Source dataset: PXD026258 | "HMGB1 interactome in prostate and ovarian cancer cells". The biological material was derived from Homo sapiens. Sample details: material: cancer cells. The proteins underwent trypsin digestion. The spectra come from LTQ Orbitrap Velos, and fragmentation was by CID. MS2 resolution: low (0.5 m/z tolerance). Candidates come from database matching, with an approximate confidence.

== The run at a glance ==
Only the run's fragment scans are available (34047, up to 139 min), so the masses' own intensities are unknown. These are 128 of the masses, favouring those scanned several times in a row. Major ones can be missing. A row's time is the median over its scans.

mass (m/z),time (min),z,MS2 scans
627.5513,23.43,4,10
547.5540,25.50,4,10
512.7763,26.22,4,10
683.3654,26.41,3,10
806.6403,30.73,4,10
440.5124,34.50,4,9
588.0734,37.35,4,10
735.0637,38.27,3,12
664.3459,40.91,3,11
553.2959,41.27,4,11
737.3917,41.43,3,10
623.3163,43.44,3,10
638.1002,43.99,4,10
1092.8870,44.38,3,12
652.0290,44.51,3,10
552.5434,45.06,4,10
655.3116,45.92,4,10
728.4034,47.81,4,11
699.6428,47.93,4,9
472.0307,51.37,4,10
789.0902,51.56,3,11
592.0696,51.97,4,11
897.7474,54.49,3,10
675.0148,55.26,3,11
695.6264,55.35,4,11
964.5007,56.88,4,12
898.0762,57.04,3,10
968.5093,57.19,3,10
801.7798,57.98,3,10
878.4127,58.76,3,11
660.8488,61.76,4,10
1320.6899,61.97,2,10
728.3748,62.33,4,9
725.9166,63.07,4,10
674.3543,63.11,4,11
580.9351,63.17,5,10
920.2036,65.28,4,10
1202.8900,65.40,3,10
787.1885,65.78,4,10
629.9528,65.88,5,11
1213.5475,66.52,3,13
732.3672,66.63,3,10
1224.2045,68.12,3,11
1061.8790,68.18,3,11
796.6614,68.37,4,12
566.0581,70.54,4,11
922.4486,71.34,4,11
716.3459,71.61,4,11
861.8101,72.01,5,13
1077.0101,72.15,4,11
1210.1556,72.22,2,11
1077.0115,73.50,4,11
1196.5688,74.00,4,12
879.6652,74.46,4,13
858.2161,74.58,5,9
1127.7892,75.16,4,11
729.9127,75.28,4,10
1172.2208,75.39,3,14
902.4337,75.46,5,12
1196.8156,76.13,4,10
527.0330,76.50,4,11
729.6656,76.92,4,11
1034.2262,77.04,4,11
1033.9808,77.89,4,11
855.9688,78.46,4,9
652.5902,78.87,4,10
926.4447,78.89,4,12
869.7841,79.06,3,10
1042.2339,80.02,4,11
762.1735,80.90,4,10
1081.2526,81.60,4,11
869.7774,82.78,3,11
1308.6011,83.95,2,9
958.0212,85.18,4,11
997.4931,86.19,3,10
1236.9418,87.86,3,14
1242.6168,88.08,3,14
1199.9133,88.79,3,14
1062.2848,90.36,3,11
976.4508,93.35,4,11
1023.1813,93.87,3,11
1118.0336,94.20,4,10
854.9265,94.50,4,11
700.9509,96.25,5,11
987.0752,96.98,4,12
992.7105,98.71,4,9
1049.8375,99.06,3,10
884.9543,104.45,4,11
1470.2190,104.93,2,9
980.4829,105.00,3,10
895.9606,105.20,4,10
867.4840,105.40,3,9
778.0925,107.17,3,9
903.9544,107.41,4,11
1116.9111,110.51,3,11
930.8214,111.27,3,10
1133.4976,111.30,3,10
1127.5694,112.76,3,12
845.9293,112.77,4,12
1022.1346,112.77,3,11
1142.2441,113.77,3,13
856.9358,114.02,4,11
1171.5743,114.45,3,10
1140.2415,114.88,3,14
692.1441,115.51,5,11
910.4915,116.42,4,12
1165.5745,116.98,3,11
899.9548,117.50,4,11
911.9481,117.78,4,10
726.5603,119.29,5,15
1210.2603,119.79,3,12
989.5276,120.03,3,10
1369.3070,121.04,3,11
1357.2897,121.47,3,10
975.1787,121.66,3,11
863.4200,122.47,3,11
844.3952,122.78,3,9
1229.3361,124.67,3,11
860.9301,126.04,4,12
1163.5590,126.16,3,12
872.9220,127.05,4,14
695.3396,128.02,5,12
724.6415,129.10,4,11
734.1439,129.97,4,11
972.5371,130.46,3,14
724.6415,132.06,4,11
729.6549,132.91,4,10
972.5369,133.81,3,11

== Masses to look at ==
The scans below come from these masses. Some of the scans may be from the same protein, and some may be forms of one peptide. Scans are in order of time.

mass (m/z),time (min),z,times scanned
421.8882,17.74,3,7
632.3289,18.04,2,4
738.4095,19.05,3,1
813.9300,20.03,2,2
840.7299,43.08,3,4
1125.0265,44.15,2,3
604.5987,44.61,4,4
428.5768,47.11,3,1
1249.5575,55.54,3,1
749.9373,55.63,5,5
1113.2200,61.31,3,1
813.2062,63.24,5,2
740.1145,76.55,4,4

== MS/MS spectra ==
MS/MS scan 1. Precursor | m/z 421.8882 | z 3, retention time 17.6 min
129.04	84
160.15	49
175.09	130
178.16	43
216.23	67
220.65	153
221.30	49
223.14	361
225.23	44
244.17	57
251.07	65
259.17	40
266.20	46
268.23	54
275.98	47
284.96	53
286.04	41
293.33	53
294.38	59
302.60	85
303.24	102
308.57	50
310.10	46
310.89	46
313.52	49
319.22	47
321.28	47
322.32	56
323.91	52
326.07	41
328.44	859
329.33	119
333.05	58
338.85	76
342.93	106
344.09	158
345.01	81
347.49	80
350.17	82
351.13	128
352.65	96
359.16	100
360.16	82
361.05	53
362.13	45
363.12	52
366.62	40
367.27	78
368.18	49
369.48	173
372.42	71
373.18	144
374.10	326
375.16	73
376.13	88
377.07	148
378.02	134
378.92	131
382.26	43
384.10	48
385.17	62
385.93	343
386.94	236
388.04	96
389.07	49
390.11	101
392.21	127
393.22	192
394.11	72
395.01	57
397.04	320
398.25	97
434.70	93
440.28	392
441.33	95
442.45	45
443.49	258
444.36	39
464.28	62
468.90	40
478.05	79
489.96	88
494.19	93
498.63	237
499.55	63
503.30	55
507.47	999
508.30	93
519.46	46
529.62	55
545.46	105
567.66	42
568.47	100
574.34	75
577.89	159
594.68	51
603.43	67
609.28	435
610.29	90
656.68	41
Assignment: SYKDDSKHKR
ID confidence: near certain, 99%
Next best: none found
From: Bcl-2-associated transcription factor 1 (BCLAF1, Q9NYF8)
Peak identities:
- 507.47: y8++
- 328.44: y5++
- 609.28: b5
- 440.28: y3
- 223.14: a2
- 385.93: y6++
- 443.49: y7++
- 175.09: y1
- 351.13: a3
- 545.46: b9++
- 303.24: y2
- 568.47: y4
- 441.33: y3 M+1
- 494.19: b4
- 610.29: b5 M+1
- 251.07: b2

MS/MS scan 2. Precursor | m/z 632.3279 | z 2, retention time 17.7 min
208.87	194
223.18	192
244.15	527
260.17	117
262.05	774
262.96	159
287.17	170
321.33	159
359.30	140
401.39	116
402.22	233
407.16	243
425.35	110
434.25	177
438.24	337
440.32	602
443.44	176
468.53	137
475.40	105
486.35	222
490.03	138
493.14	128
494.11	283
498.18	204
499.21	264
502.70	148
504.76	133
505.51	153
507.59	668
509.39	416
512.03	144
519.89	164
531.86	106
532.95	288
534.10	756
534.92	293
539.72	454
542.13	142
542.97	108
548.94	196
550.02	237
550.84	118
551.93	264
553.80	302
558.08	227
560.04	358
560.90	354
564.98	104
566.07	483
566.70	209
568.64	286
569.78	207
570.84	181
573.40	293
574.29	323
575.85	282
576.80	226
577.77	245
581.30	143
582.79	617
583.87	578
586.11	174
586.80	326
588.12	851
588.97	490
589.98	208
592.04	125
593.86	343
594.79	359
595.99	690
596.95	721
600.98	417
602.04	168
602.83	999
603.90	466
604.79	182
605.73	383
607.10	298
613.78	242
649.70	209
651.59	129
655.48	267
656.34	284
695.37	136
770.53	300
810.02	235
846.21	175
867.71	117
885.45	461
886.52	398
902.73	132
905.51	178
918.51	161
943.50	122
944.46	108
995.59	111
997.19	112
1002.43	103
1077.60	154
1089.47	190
Same neutral mass as scan 1, in a different charge state and at about the same time. Recurring here: that scan's b4, y3, y7++ and y8++.
Assignment: SYKDDSKHKR
ID confidence: very likely, 90%
Next best: none found
From: Bcl-2-associated transcription factor 1 (BCLAF1, Q9NYF8)
Peak identities:
- 507.59: y8++
- 440.32: y3
- 885.45: y7
- 770.53: y6
- 494.11: b4
- 655.48: y5
- 223.18: a2
- 1089.47: b9
- 443.44: y7++
- 943.50: b8-H2O

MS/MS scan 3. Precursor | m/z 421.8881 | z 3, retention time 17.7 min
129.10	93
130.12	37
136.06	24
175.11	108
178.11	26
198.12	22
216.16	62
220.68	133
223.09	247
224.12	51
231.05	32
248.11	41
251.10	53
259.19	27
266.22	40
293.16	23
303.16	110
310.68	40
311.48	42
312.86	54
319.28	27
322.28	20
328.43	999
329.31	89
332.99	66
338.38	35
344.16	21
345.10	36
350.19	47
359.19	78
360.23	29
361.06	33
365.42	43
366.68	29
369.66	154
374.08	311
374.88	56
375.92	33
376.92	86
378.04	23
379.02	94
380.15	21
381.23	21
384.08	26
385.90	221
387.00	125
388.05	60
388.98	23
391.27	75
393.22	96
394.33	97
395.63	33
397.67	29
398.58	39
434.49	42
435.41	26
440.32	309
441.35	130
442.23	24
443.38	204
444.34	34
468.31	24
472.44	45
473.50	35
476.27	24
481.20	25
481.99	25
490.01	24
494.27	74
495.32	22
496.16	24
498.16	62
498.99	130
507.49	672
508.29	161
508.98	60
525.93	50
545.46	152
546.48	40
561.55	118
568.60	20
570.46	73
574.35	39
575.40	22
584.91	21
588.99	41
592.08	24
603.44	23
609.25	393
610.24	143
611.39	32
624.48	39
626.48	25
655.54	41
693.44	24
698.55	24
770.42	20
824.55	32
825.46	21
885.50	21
The same precursor as scan 1 and at about the same time. The peaks in common include scan 1's b9++, y1, y2, y3, y5++, y6++, y7++ and y8++.
Assignment: SYKDDSKHKR
ID confidence: near certain, 99%
Next best: none found
From: Bcl-2-associated transcription factor 1 (BCLAF1, Q9NYF8)
Peak identities:
- 328.43: y5++
- 507.49: y8++
- 609.25: b5
- 440.32: y3
- 223.09: a2
- 385.90: y6++
- 443.38: y7++
- 545.46: b9++
- 610.24: b5 M+1
- 220.68: y3++
- 303.16: y2
- 175.11: y1
- 393.22: y9+++
- 376.92: y6-H2O++
- 494.27: b4
- 251.10: b2
- 136.06: Imm-Y
- 495.32: b4 M+1
- 885.50: y7
- 770.42: y6

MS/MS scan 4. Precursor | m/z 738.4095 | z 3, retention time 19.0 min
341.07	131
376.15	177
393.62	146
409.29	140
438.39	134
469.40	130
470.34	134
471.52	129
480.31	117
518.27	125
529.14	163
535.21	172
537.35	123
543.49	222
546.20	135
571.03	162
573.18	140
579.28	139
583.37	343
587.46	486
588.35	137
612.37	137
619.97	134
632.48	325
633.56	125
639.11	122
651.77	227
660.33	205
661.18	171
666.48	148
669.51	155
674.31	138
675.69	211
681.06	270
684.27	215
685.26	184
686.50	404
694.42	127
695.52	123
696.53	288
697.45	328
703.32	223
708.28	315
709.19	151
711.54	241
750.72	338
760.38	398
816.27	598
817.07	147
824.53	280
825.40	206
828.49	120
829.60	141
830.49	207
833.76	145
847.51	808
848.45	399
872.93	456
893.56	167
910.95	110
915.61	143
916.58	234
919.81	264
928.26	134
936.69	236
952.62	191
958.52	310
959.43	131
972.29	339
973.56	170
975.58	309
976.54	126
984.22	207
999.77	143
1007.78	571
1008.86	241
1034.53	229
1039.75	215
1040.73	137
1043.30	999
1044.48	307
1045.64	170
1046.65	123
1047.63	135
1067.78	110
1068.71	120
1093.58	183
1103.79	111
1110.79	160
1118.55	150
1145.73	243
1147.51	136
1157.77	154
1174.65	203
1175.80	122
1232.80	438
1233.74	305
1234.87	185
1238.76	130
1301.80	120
Assignment: KAAAQLLQSQAQQSGAQQTKK
ID confidence: near certain, 99%
Next best: none found
From: Septin-11 (SEPTIN11, Q9NVA2)
Peak identities:
- 1043.30: y20++
- 847.51: y8
- 816.27: y15++
- 1007.78: y19++
- 872.93: y16++
- 848.45: y8 M+1
- 760.38: y7
- 583.37: b6
- 972.29: y18++
- 632.48: y5
- 958.52: y9-NH3
- 975.58: y9
- 696.53: b7
- 824.53: b8
- 919.81: b18++
- 936.69: y17++
- 830.49: y8-NH3
- 1174.65: y11
- 893.56: b9-H2O
- 619.97: b12++
- 470.34: b5
- 959.43: y9-NH3 M+1
- 1238.76: b12
- 976.54: y9 M+1
- 633.56: y5 M+1
- 1175.80: y11 M+1

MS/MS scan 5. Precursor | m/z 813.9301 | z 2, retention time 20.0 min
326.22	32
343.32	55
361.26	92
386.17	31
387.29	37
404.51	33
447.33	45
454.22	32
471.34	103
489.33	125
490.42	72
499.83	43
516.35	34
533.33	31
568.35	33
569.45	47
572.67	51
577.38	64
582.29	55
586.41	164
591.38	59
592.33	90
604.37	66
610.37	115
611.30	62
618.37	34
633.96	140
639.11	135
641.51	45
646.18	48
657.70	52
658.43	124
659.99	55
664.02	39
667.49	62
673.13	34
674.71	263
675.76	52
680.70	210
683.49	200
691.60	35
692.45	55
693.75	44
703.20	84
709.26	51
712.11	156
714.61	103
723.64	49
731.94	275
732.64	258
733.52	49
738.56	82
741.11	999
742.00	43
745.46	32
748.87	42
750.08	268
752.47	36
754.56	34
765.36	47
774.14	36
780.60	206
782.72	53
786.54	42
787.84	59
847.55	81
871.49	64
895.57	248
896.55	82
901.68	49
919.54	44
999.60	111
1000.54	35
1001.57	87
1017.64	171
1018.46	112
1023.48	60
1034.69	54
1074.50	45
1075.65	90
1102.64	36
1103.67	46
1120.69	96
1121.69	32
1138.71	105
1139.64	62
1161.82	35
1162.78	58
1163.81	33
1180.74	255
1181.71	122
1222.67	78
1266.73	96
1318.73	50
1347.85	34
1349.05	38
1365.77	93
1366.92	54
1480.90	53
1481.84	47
Assignment: GFGGKYGIDKDKVDK
ID confidence: near certain, 99%
Next best: none found
From: Src substrate cortactin (CTTN, Q14247)
Peak identities:
- 741.11: b14++
- 732.64: y6
- 1180.74: y10
- 895.57: b9
- 780.60: b8
- 683.49: y12++ or b13++
- 1017.64: y9
- 586.41: y5-H2O
- 712.11: y13++
- 633.96: b12++
- 489.33: y4
- 1181.71: y10 M+1
- 610.37: b6
- 1018.46: y9 M+1
- 999.60: y9-H2O
- 1138.71: b11
- 714.61: y6-H2O
- 471.34: y4-H2O
- 1266.73: b12
- 1120.69: b11-H2O
- 1365.77: y12 or b13
- 361.26: y3
- 592.33: b6-H2O
- 703.20: y13-H2O++
- 896.55: b9 M+1
- 847.55: y7
- 604.37: y5
- 1139.64: b11 M+1
- 667.49: b7
- 1023.48: b10
- 1162.78: y10-H2O
- 343.32: y3-H2O
- 1480.90: b14
- 733.52: y6 M+1
- 1481.84: b14 M+1
- 447.33: b5

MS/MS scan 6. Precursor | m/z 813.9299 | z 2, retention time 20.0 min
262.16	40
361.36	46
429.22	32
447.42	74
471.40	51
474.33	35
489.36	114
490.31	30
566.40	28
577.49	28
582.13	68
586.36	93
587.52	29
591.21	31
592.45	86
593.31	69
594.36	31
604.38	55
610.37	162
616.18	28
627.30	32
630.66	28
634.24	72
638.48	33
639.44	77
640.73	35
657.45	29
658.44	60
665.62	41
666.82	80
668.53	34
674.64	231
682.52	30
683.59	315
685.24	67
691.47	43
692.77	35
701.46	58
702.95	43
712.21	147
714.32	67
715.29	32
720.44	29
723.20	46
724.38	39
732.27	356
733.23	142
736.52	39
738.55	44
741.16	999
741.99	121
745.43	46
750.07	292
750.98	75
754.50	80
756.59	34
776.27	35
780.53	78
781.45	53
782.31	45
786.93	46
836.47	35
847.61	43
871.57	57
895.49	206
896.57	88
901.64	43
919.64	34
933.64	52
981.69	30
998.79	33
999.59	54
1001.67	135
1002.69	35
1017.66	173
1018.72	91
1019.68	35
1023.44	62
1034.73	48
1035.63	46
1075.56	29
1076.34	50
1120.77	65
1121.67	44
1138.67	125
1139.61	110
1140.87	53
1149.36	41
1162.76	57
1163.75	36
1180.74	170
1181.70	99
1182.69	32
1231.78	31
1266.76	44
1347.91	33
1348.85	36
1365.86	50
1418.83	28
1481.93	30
The same precursor as scan 5 and at about the same time. Recurring here: that scan's y3, y4, y5, y6, y7, y9, y10 and y13++.
Assignment: GFGGKYGIDKDKVDK
ID confidence: near certain, 99%
Next best: none found
From: Src substrate cortactin (CTTN, Q14247)
Peak identities:
- 741.16: b14++
- 732.27: y6
- 683.59: y12++ or b13++
- 674.64: y12-H2O++ or b13-H2O++
- 895.49: b9
- 1017.66: y9
- 1180.74: y10
- 610.37: b6
- 712.21: y13++
- 733.23: y6 M+1
- 1138.67: b11
- 489.36: y4
- 1139.61: b11 M+1
- 1181.70: y10 M+1
- 586.36: y5-H2O
- 1018.72: y9 M+1
- 896.57: b9 M+1
- 592.45: b6-H2O
- 780.53: b8
- 447.42: b5
- 1162.76: y10-H2O
- 604.38: y5
- 999.59: y9-H2O
- 471.40: y4-H2O
- 361.36: y3
- 1266.76: b12
- 847.61: y7
- 429.22: b5-H2O
- 490.31: y4 M+1

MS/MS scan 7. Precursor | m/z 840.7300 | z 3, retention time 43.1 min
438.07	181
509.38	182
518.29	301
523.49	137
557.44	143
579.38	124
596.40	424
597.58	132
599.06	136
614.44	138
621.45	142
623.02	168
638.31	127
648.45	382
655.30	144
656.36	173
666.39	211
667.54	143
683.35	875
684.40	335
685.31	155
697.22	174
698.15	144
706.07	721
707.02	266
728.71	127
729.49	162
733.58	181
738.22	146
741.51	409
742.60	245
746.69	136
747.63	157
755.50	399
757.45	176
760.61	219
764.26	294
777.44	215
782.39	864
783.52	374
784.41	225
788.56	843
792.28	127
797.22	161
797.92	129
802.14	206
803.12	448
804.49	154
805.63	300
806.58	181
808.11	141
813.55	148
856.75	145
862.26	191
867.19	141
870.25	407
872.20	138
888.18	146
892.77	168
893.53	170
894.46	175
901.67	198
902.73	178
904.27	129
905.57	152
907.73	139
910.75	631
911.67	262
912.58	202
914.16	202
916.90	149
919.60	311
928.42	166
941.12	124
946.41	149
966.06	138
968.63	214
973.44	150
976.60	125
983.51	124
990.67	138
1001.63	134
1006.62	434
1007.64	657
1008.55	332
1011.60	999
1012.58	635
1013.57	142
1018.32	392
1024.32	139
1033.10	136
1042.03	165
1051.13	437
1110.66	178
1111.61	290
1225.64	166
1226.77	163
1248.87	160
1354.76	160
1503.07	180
Assignment: DRMDKNASTFEDVTQVSSAYQK
ID confidence: near certain, 99%
Next best: none found
From: Src substrate cortactin (CTTN, Q14247)
Peak identities:
- 1011.60: y9
- 683.35: y6
- 782.39: y7
- 706.07: b12++
- 1012.58: y9 M+1
- 1006.62: b18++
- 596.40: y5
- 870.25: b15++
- 755.50: b13++
- 648.45: b11++
- 783.52: y7 M+1
- 684.40: y6 M+1
- 919.60: b16++
- 518.29: b4
- 666.39: y6-NH3
- 802.14: y14++
- 509.38: y4
- 1110.66: y10
- 893.53: y8-NH3
- 1225.64: y11
- 1042.03: b19++
- 1354.76: y12
- 597.58: y5 M+1
- 579.38: y5-NH3

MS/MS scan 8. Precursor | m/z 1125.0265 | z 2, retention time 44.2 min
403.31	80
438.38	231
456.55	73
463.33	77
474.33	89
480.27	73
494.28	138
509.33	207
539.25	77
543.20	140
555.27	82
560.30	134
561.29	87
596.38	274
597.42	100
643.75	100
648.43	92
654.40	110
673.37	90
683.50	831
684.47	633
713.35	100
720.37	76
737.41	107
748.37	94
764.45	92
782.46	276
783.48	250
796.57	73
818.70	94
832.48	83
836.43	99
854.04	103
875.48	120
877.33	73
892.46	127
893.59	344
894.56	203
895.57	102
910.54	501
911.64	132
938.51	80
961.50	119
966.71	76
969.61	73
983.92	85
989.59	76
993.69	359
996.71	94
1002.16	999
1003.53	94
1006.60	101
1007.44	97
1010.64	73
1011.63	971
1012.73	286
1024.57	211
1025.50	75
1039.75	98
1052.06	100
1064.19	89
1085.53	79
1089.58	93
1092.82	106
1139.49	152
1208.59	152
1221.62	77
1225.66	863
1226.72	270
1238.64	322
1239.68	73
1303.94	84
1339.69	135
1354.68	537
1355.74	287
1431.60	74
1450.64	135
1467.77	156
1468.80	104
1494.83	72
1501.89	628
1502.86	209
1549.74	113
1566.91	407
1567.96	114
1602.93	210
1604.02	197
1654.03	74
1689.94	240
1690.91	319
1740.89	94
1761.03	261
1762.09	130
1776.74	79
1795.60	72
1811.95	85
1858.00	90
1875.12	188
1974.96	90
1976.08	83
Against scan 7, the neutral mass is about 271.13 Da lighter. The peaks in common include that scan's y4, y5, y6, y7, y9, y11 and y12.
Assignment: MDKNASTFEDVTQVSSAYQK
ID confidence: near certain, 99%
Next best: none found
From: Src substrate cortactin (CTTN, Q14247)
Peak identities:
- 1002.16: y18++
- 1011.63: y9
- 1225.66: y11
- 683.50: y6
- 1501.89: y13
- 1354.68: y12
- 910.54: y8
- 1566.91: b14
- 893.59: y8-NH3
- 1238.64: b11
- 1355.74: y12 M+1
- 1012.73: y9 M+1
- 782.46: y7
- 596.38: y5
- 1226.72: y11 M+1
- 1761.03: y16
- 1689.94: y15
- 438.38: y3
- 1024.57: b9
- 1602.93: y14
- 1502.86: y13 M+1
- 509.33: y4
- 894.56: y8-NH3 M+1
- 1604.02: y14 M+1
- 1875.12: y17
- 1467.77: b13
- 1139.49: b10
- 1450.64: b13-NH3
- 1339.69: b12
- 560.30: b5
- 911.64: y8 M+1
- 1762.09: y16 M+1
- 1567.96: b14 M+1
- 1549.74: b14-NH3
- 1468.80: b13 M+1
- 1006.60: b9-H2O
- 597.42: y5 M+1
- 1052.06: b19++
- 748.37: b7
- 1740.89: b16
- 1974.96: b18
- 1858.00: y17-NH3
- 1811.95: b17
- 1976.08: b18 M+1
- 1221.62: b11-NH3
- 720.37: a7
- 1025.50: b9 M+1
- 1654.03: b15
- 1239.68: b11 M+1

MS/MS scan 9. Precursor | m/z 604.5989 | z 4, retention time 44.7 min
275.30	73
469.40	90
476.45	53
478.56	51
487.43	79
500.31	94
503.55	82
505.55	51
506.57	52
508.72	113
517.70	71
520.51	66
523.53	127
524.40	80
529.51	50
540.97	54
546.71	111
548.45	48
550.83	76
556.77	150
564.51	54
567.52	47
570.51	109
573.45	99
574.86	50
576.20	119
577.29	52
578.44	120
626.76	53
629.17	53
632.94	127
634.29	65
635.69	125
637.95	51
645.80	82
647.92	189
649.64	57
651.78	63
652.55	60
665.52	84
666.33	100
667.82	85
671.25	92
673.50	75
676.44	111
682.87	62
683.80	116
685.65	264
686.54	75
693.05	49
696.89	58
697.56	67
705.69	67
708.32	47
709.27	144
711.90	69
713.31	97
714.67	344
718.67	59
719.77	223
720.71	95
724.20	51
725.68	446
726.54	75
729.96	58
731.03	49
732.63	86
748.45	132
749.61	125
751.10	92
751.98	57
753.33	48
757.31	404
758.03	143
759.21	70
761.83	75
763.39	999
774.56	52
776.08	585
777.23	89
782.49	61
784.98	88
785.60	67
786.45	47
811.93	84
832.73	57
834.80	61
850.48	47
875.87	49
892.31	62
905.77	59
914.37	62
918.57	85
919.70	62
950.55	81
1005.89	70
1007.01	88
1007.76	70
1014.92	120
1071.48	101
Assignment: KLYDIDVAKVNTLIRPDGEKK
ID confidence: near certain, 99%
Next best: none found
From: Large ribosomal subunit protein uL23 (RPL23A, P62750)
Peak identities:
- 763.39: y20+++
- 776.08: y14-H2O++
- 725.68: y19+++
- 757.31: b20+++
- 714.67: b19+++
- 685.65: y12++
- 556.77: y15+++
- 748.45: b6
- 635.69: y11++
- 576.20: y5
- 1071.48: b19++
- 573.45: b10++
- 1007.01: b18++
- 784.98: y14++ or b14-H2O++
- 918.57: b8
- 919.70: b8 M+1
- 577.29: y5 M+1

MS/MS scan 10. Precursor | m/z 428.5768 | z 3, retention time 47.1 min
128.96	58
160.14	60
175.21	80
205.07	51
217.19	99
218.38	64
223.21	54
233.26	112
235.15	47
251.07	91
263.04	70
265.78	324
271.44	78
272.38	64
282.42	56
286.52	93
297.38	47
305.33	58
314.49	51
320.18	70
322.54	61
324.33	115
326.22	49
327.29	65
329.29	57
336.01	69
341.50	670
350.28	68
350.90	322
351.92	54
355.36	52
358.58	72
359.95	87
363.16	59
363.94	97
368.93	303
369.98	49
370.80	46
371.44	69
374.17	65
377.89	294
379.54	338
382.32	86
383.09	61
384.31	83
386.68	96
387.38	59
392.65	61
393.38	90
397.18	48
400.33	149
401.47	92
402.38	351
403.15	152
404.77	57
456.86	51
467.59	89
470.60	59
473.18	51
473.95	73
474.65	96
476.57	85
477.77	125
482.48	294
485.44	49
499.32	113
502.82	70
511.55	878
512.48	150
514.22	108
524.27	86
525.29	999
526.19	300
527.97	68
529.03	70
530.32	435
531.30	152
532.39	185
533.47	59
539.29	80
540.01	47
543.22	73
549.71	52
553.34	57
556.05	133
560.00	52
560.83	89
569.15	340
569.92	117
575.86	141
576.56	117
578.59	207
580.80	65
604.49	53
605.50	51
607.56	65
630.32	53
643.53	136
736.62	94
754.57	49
Assignment: FDHIKLPQASK
ID confidence: near certain, 99%
Next best: none found
From: Bcl-2-associated transcription factor 1 (BCLAF1, Q9NYF8)
Peak identities:
- 511.55: y9++
- 341.50: y9+++
- 530.32: y5
- 569.15: y10++
- 265.78: y5++
- 368.93: b6-H2O++
- 531.30: y5 M+1
- 400.33: b3
- 643.53: y6
- 217.19: y2-NH3 or y4++
- 386.68: y7++
- 382.32: b3-H2O
- 305.33: y3

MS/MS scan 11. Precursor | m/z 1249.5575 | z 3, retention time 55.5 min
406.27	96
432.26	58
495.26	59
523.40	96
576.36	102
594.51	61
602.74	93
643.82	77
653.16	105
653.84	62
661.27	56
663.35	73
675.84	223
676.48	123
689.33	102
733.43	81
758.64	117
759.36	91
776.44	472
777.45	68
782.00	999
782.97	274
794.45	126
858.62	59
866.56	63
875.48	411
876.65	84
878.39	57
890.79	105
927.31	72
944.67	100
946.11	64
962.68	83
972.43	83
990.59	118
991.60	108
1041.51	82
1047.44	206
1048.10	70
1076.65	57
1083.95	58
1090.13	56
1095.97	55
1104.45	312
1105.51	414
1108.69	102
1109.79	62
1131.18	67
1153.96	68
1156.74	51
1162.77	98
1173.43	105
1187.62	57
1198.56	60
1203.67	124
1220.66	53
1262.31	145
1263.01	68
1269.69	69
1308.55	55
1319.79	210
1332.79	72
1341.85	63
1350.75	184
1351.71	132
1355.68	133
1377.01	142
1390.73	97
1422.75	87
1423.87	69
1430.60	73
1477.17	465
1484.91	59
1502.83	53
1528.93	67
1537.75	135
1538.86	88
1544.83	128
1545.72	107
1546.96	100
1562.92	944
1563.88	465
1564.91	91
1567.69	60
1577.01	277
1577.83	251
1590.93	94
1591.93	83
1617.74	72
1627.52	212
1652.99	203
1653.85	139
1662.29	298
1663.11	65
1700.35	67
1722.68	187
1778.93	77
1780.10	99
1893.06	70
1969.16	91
Assignment: ASAGHAVSIAQDDAGADDWETDPDFVNDVSEKEQR at M+1
ID confidence: long shot, 20%
Next best: ASAGHAVSIAQ[+0.9840]DDAGADDWETDPDFVNDVSEKEQR - long shot, 15%
From: Src substrate cortactin (CTTN, Q14247), if the peptide is right
Peak identities (first sequence):
- 782.00: y13++
- 1562.92: y13
- 776.44: y6
- 1563.88: y13 M+1
- 875.48: y7
- 1104.45: y9
- 1577.01: y28++
- 1319.79: y23++
- 1047.44: y17++
- 1652.99: y30-H2O++
- 1722.68: b33++
- 1350.75: y11
- 1262.31: y22++
- 1377.01: y24++
- 1537.75: b17
- 1544.83: y13-H2O
- 794.45: b9
- 1203.67: y10
- 990.59: y8
- 1545.72: y13-H2O M+1
- 1108.69: b12
- 576.36: b7-H2O
- 689.33: y5
- 1780.10: y15 M+1
- 1162.77: y19++
- 406.27: b5-H2O
- 759.36: y6-NH3
- 1538.86: b17 M+1
- 1422.75: b16
- 876.65: y7 M+1
- 733.43: y12++
- 1778.93: y15
- 663.35: b8-H2O
- 1332.79: y11-H2O
- 1423.87: b16 M+1
- 777.45: y6 M+1
- 1109.79: b12 M+1
- 594.51: b7
- 1567.69: y28-H2O++
- 495.26: b6
- 432.26: y3

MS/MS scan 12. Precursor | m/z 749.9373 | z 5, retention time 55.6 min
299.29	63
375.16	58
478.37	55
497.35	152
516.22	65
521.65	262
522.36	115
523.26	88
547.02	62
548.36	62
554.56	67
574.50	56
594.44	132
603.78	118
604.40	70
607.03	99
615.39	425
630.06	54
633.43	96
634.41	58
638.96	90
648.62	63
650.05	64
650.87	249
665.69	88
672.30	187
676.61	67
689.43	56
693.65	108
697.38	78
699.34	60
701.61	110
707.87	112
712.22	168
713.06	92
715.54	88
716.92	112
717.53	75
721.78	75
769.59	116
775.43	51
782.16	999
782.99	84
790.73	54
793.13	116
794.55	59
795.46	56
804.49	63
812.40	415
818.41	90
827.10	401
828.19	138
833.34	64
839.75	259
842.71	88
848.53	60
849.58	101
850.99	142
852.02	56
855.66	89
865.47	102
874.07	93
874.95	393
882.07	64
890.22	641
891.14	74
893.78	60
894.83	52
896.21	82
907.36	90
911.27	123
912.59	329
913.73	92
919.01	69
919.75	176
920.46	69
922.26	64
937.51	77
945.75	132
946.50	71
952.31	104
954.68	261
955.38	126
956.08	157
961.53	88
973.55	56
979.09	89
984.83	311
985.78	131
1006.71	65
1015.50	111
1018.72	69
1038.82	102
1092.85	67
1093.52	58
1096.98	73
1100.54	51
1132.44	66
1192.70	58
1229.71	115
Assignment: ASAGHAVSIAQDDAGADDWETDPDFVNDVSEKEQR
ID confidence: very likely, 90%
Next best: none found
From: Src substrate cortactin (CTTN, Q14247)
Peak identities:
- 782.16: y13++
- 890.22: y15++
- 827.10: b18++
- 984.83: b20++ or y26+++
- 954.68: y16++
- 672.30: y5-NH3
- 497.35: b11++
- 594.44: b7
- 769.59: b17++
- 865.47: b10
- 794.55: b9
- 689.43: y5

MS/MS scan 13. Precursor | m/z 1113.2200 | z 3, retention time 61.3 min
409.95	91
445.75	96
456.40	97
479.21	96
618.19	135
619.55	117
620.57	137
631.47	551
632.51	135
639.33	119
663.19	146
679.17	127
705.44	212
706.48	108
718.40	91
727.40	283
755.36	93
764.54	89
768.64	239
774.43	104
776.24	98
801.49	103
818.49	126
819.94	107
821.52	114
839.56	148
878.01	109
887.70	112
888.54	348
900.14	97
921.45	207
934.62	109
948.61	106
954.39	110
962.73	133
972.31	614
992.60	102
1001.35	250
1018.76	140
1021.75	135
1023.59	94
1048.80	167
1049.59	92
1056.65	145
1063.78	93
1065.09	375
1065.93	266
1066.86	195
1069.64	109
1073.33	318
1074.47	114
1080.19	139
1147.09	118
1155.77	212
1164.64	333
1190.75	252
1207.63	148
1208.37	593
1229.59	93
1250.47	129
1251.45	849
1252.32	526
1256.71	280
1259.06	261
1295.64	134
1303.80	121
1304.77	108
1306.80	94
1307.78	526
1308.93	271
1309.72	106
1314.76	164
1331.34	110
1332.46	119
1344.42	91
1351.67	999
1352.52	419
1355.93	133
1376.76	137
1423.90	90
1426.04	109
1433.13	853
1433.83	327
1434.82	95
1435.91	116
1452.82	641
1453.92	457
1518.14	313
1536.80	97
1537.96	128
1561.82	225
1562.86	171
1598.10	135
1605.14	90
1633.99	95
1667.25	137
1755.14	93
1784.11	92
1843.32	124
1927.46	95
Assignment: QSSGLYSLSSVVSVTSSSQPVTCNVAHPATNTK at M+1
ID confidence: likely, 80%
Next best: none found
Peak identities:
- 1351.67: y27++
- 1433.13: y28++
- 1251.45: y25++
- 1452.82: y14
- 972.31: y19++
- 631.47: y6
- 1307.78: y26++
- 1453.92: y14 M+1
- 1065.09: y21++
- 1518.14: y30++
- 1256.71: y12
- 768.64: y7
- 705.44: b7-H2O
- 921.45: y18++
- 839.56: y8
- 1207.63: y24++
- 1376.76: b14-H2O
- 632.51: y6 M+1
- 1021.75: y20++
- 818.49: b8-H2O
- 821.52: y8-H2O
- 878.01: y17++
- 706.48: b7-H2O M+1
- 992.60: b10-H2O
- 1605.14: y32++

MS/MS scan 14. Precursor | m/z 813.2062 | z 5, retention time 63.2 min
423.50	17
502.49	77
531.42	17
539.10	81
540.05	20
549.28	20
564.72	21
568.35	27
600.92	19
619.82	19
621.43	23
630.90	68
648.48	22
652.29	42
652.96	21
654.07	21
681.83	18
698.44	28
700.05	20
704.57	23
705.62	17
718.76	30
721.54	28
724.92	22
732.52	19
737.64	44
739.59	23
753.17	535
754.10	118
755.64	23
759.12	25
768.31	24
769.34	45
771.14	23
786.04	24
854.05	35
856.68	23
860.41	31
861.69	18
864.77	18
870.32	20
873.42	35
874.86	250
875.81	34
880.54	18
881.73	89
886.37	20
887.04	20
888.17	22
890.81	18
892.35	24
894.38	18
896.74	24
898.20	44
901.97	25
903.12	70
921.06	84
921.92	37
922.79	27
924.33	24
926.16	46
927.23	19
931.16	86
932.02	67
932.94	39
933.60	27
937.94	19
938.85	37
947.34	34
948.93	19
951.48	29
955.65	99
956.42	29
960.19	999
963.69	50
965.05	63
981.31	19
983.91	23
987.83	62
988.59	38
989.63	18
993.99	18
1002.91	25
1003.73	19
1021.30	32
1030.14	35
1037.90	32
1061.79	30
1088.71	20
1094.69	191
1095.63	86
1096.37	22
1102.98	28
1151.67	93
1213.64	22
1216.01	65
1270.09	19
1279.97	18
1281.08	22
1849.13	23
Assignment: ILDILGETCKSEPVKEESSELEQPFAQDTSSVGPDRK
ID confidence: very likely, 90%
Next best: none found
From: Scaffold attachment factor B1 (SAFB, Q15424) (or a close relative)
Peak identities:
- 753.17: y14++
- 1094.69: b20++
- 881.73: y16++
- 921.06: y25+++
- 568.35: b5

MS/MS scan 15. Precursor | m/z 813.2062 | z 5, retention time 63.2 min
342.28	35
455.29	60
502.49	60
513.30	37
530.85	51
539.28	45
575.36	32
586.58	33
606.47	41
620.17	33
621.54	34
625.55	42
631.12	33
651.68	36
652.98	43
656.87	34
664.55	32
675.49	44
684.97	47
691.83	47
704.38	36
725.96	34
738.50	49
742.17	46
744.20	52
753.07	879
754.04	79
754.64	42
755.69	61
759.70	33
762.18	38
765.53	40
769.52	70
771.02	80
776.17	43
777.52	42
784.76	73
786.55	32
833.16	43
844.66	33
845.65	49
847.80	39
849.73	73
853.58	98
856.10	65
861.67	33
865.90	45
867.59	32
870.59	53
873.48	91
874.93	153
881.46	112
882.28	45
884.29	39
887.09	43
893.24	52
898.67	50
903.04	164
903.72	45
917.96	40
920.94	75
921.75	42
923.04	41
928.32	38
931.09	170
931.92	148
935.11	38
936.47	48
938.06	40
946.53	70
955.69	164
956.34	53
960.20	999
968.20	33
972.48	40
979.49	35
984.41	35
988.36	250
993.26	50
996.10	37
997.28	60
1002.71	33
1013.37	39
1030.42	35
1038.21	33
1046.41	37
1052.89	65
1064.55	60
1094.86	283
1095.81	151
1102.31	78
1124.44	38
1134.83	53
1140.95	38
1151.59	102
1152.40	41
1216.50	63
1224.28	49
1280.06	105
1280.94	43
The same precursor as scan 14 and at about the same time. Shared peaks include that scan's b20++, y14++ and y16++.
Assignment: ILDILGETCKSEPVKEESSELEQPFAQDTSSVGPDRK
ID confidence: very likely, 90%
Next best: none found
From: Scaffold attachment factor B1 (SAFB, Q15424) (or a close relative)
Peak identities:
- 753.07: y14++
- 1094.86: b20++
- 881.46: y16++
- 1280.06: b23++
- 853.58: b23+++
- 946.53: y9
- 455.29: b4
- 342.28: b3

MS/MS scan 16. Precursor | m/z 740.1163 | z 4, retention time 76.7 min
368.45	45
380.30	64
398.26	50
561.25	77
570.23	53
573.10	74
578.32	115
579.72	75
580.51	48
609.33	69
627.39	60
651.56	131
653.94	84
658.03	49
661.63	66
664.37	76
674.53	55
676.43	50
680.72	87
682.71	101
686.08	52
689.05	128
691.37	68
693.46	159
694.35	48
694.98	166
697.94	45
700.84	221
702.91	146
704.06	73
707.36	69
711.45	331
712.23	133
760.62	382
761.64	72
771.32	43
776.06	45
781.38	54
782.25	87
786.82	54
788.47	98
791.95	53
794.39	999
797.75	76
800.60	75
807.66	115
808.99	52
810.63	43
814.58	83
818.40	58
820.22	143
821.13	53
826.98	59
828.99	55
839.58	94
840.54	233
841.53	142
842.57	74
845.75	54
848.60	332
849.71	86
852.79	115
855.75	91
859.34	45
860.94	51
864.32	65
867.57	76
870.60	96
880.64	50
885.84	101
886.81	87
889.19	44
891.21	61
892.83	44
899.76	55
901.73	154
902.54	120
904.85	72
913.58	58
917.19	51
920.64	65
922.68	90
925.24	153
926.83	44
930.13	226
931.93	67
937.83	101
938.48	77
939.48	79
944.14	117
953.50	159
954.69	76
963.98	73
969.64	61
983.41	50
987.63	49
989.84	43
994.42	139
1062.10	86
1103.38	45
Assignment: QGTQYTFSSIEREEYGKLFDFVNAK
ID confidence: very likely, 95%
Next best: none found
From: FACT complex subunit SSRP1 (SSRP1, Q08945)
Peak identities:
- 794.39: y20+++ or b20+++
- 760.62: y19+++
- 848.60: y21+++
- 711.45: y18+++
- 840.54: y7
- 930.13: b16-H2O++
- 693.46: y6
- 953.50: y8
- 841.53: y7 M+1
- 944.14: y24+++
- 578.32: y5 or b5
- 682.71: y17+++
- 954.69: y8 M+1
- 913.58: b8
- 694.35: y6 M+1

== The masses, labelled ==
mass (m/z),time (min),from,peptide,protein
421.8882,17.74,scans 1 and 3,SYKDDSKHKR,BCLAF1
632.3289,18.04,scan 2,SYKDDSKHKR,BCLAF1
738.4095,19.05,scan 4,KAAAQLLQSQAQQSGAQQTKK,SEPTIN11
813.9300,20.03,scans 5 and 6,GFGGKYGIDKDKVDK,CTTN
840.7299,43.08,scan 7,DRMDKNASTFEDVTQVSSAYQK,CTTN
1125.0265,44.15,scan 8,MDKNASTFEDVTQVSSAYQK,CTTN
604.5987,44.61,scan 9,KLYDIDVAKVNTLIRPDGEKK,RPL23A
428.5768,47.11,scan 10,FDHIKLPQASK,BCLAF1
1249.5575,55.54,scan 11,ASAGHAVSIAQDDAGADDWETDPDFVNDVSEKEQR at M+1 (only a guess),"CTTN, if the peptide is right"
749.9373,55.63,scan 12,ASAGHAVSIAQDDAGADDWETDPDFVNDVSEKEQR,CTTN
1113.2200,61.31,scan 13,QSSGLYSLSSVVSVTSSSQPVTCNVAHPATNTK at M+1 (uncertain),-
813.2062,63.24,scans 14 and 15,ILDILGETCKSEPVKEESSELEQPFAQDTSSVGPDRK,SAFB (or a close relative)
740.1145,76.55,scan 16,QGTQYTFSSIEREEYGKLFDFVNAK,SSRP1

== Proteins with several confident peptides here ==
- Scans 1, 2, 3 and 10: 2 peptides of Bcl-2-associated transcription factor 1 (BCLAF1, Q9NYF8). These scans cover residues 589-599 and 735-744 of its 920 residues.
- Scans 5, 6, 7, 8 and 12: 4 peptides of Src substrate cortactin (CTTN, Q14247). These scans cover residues 4-38, 194-208 and 315-336 of its 550 residues. Scan 11 may belong here too.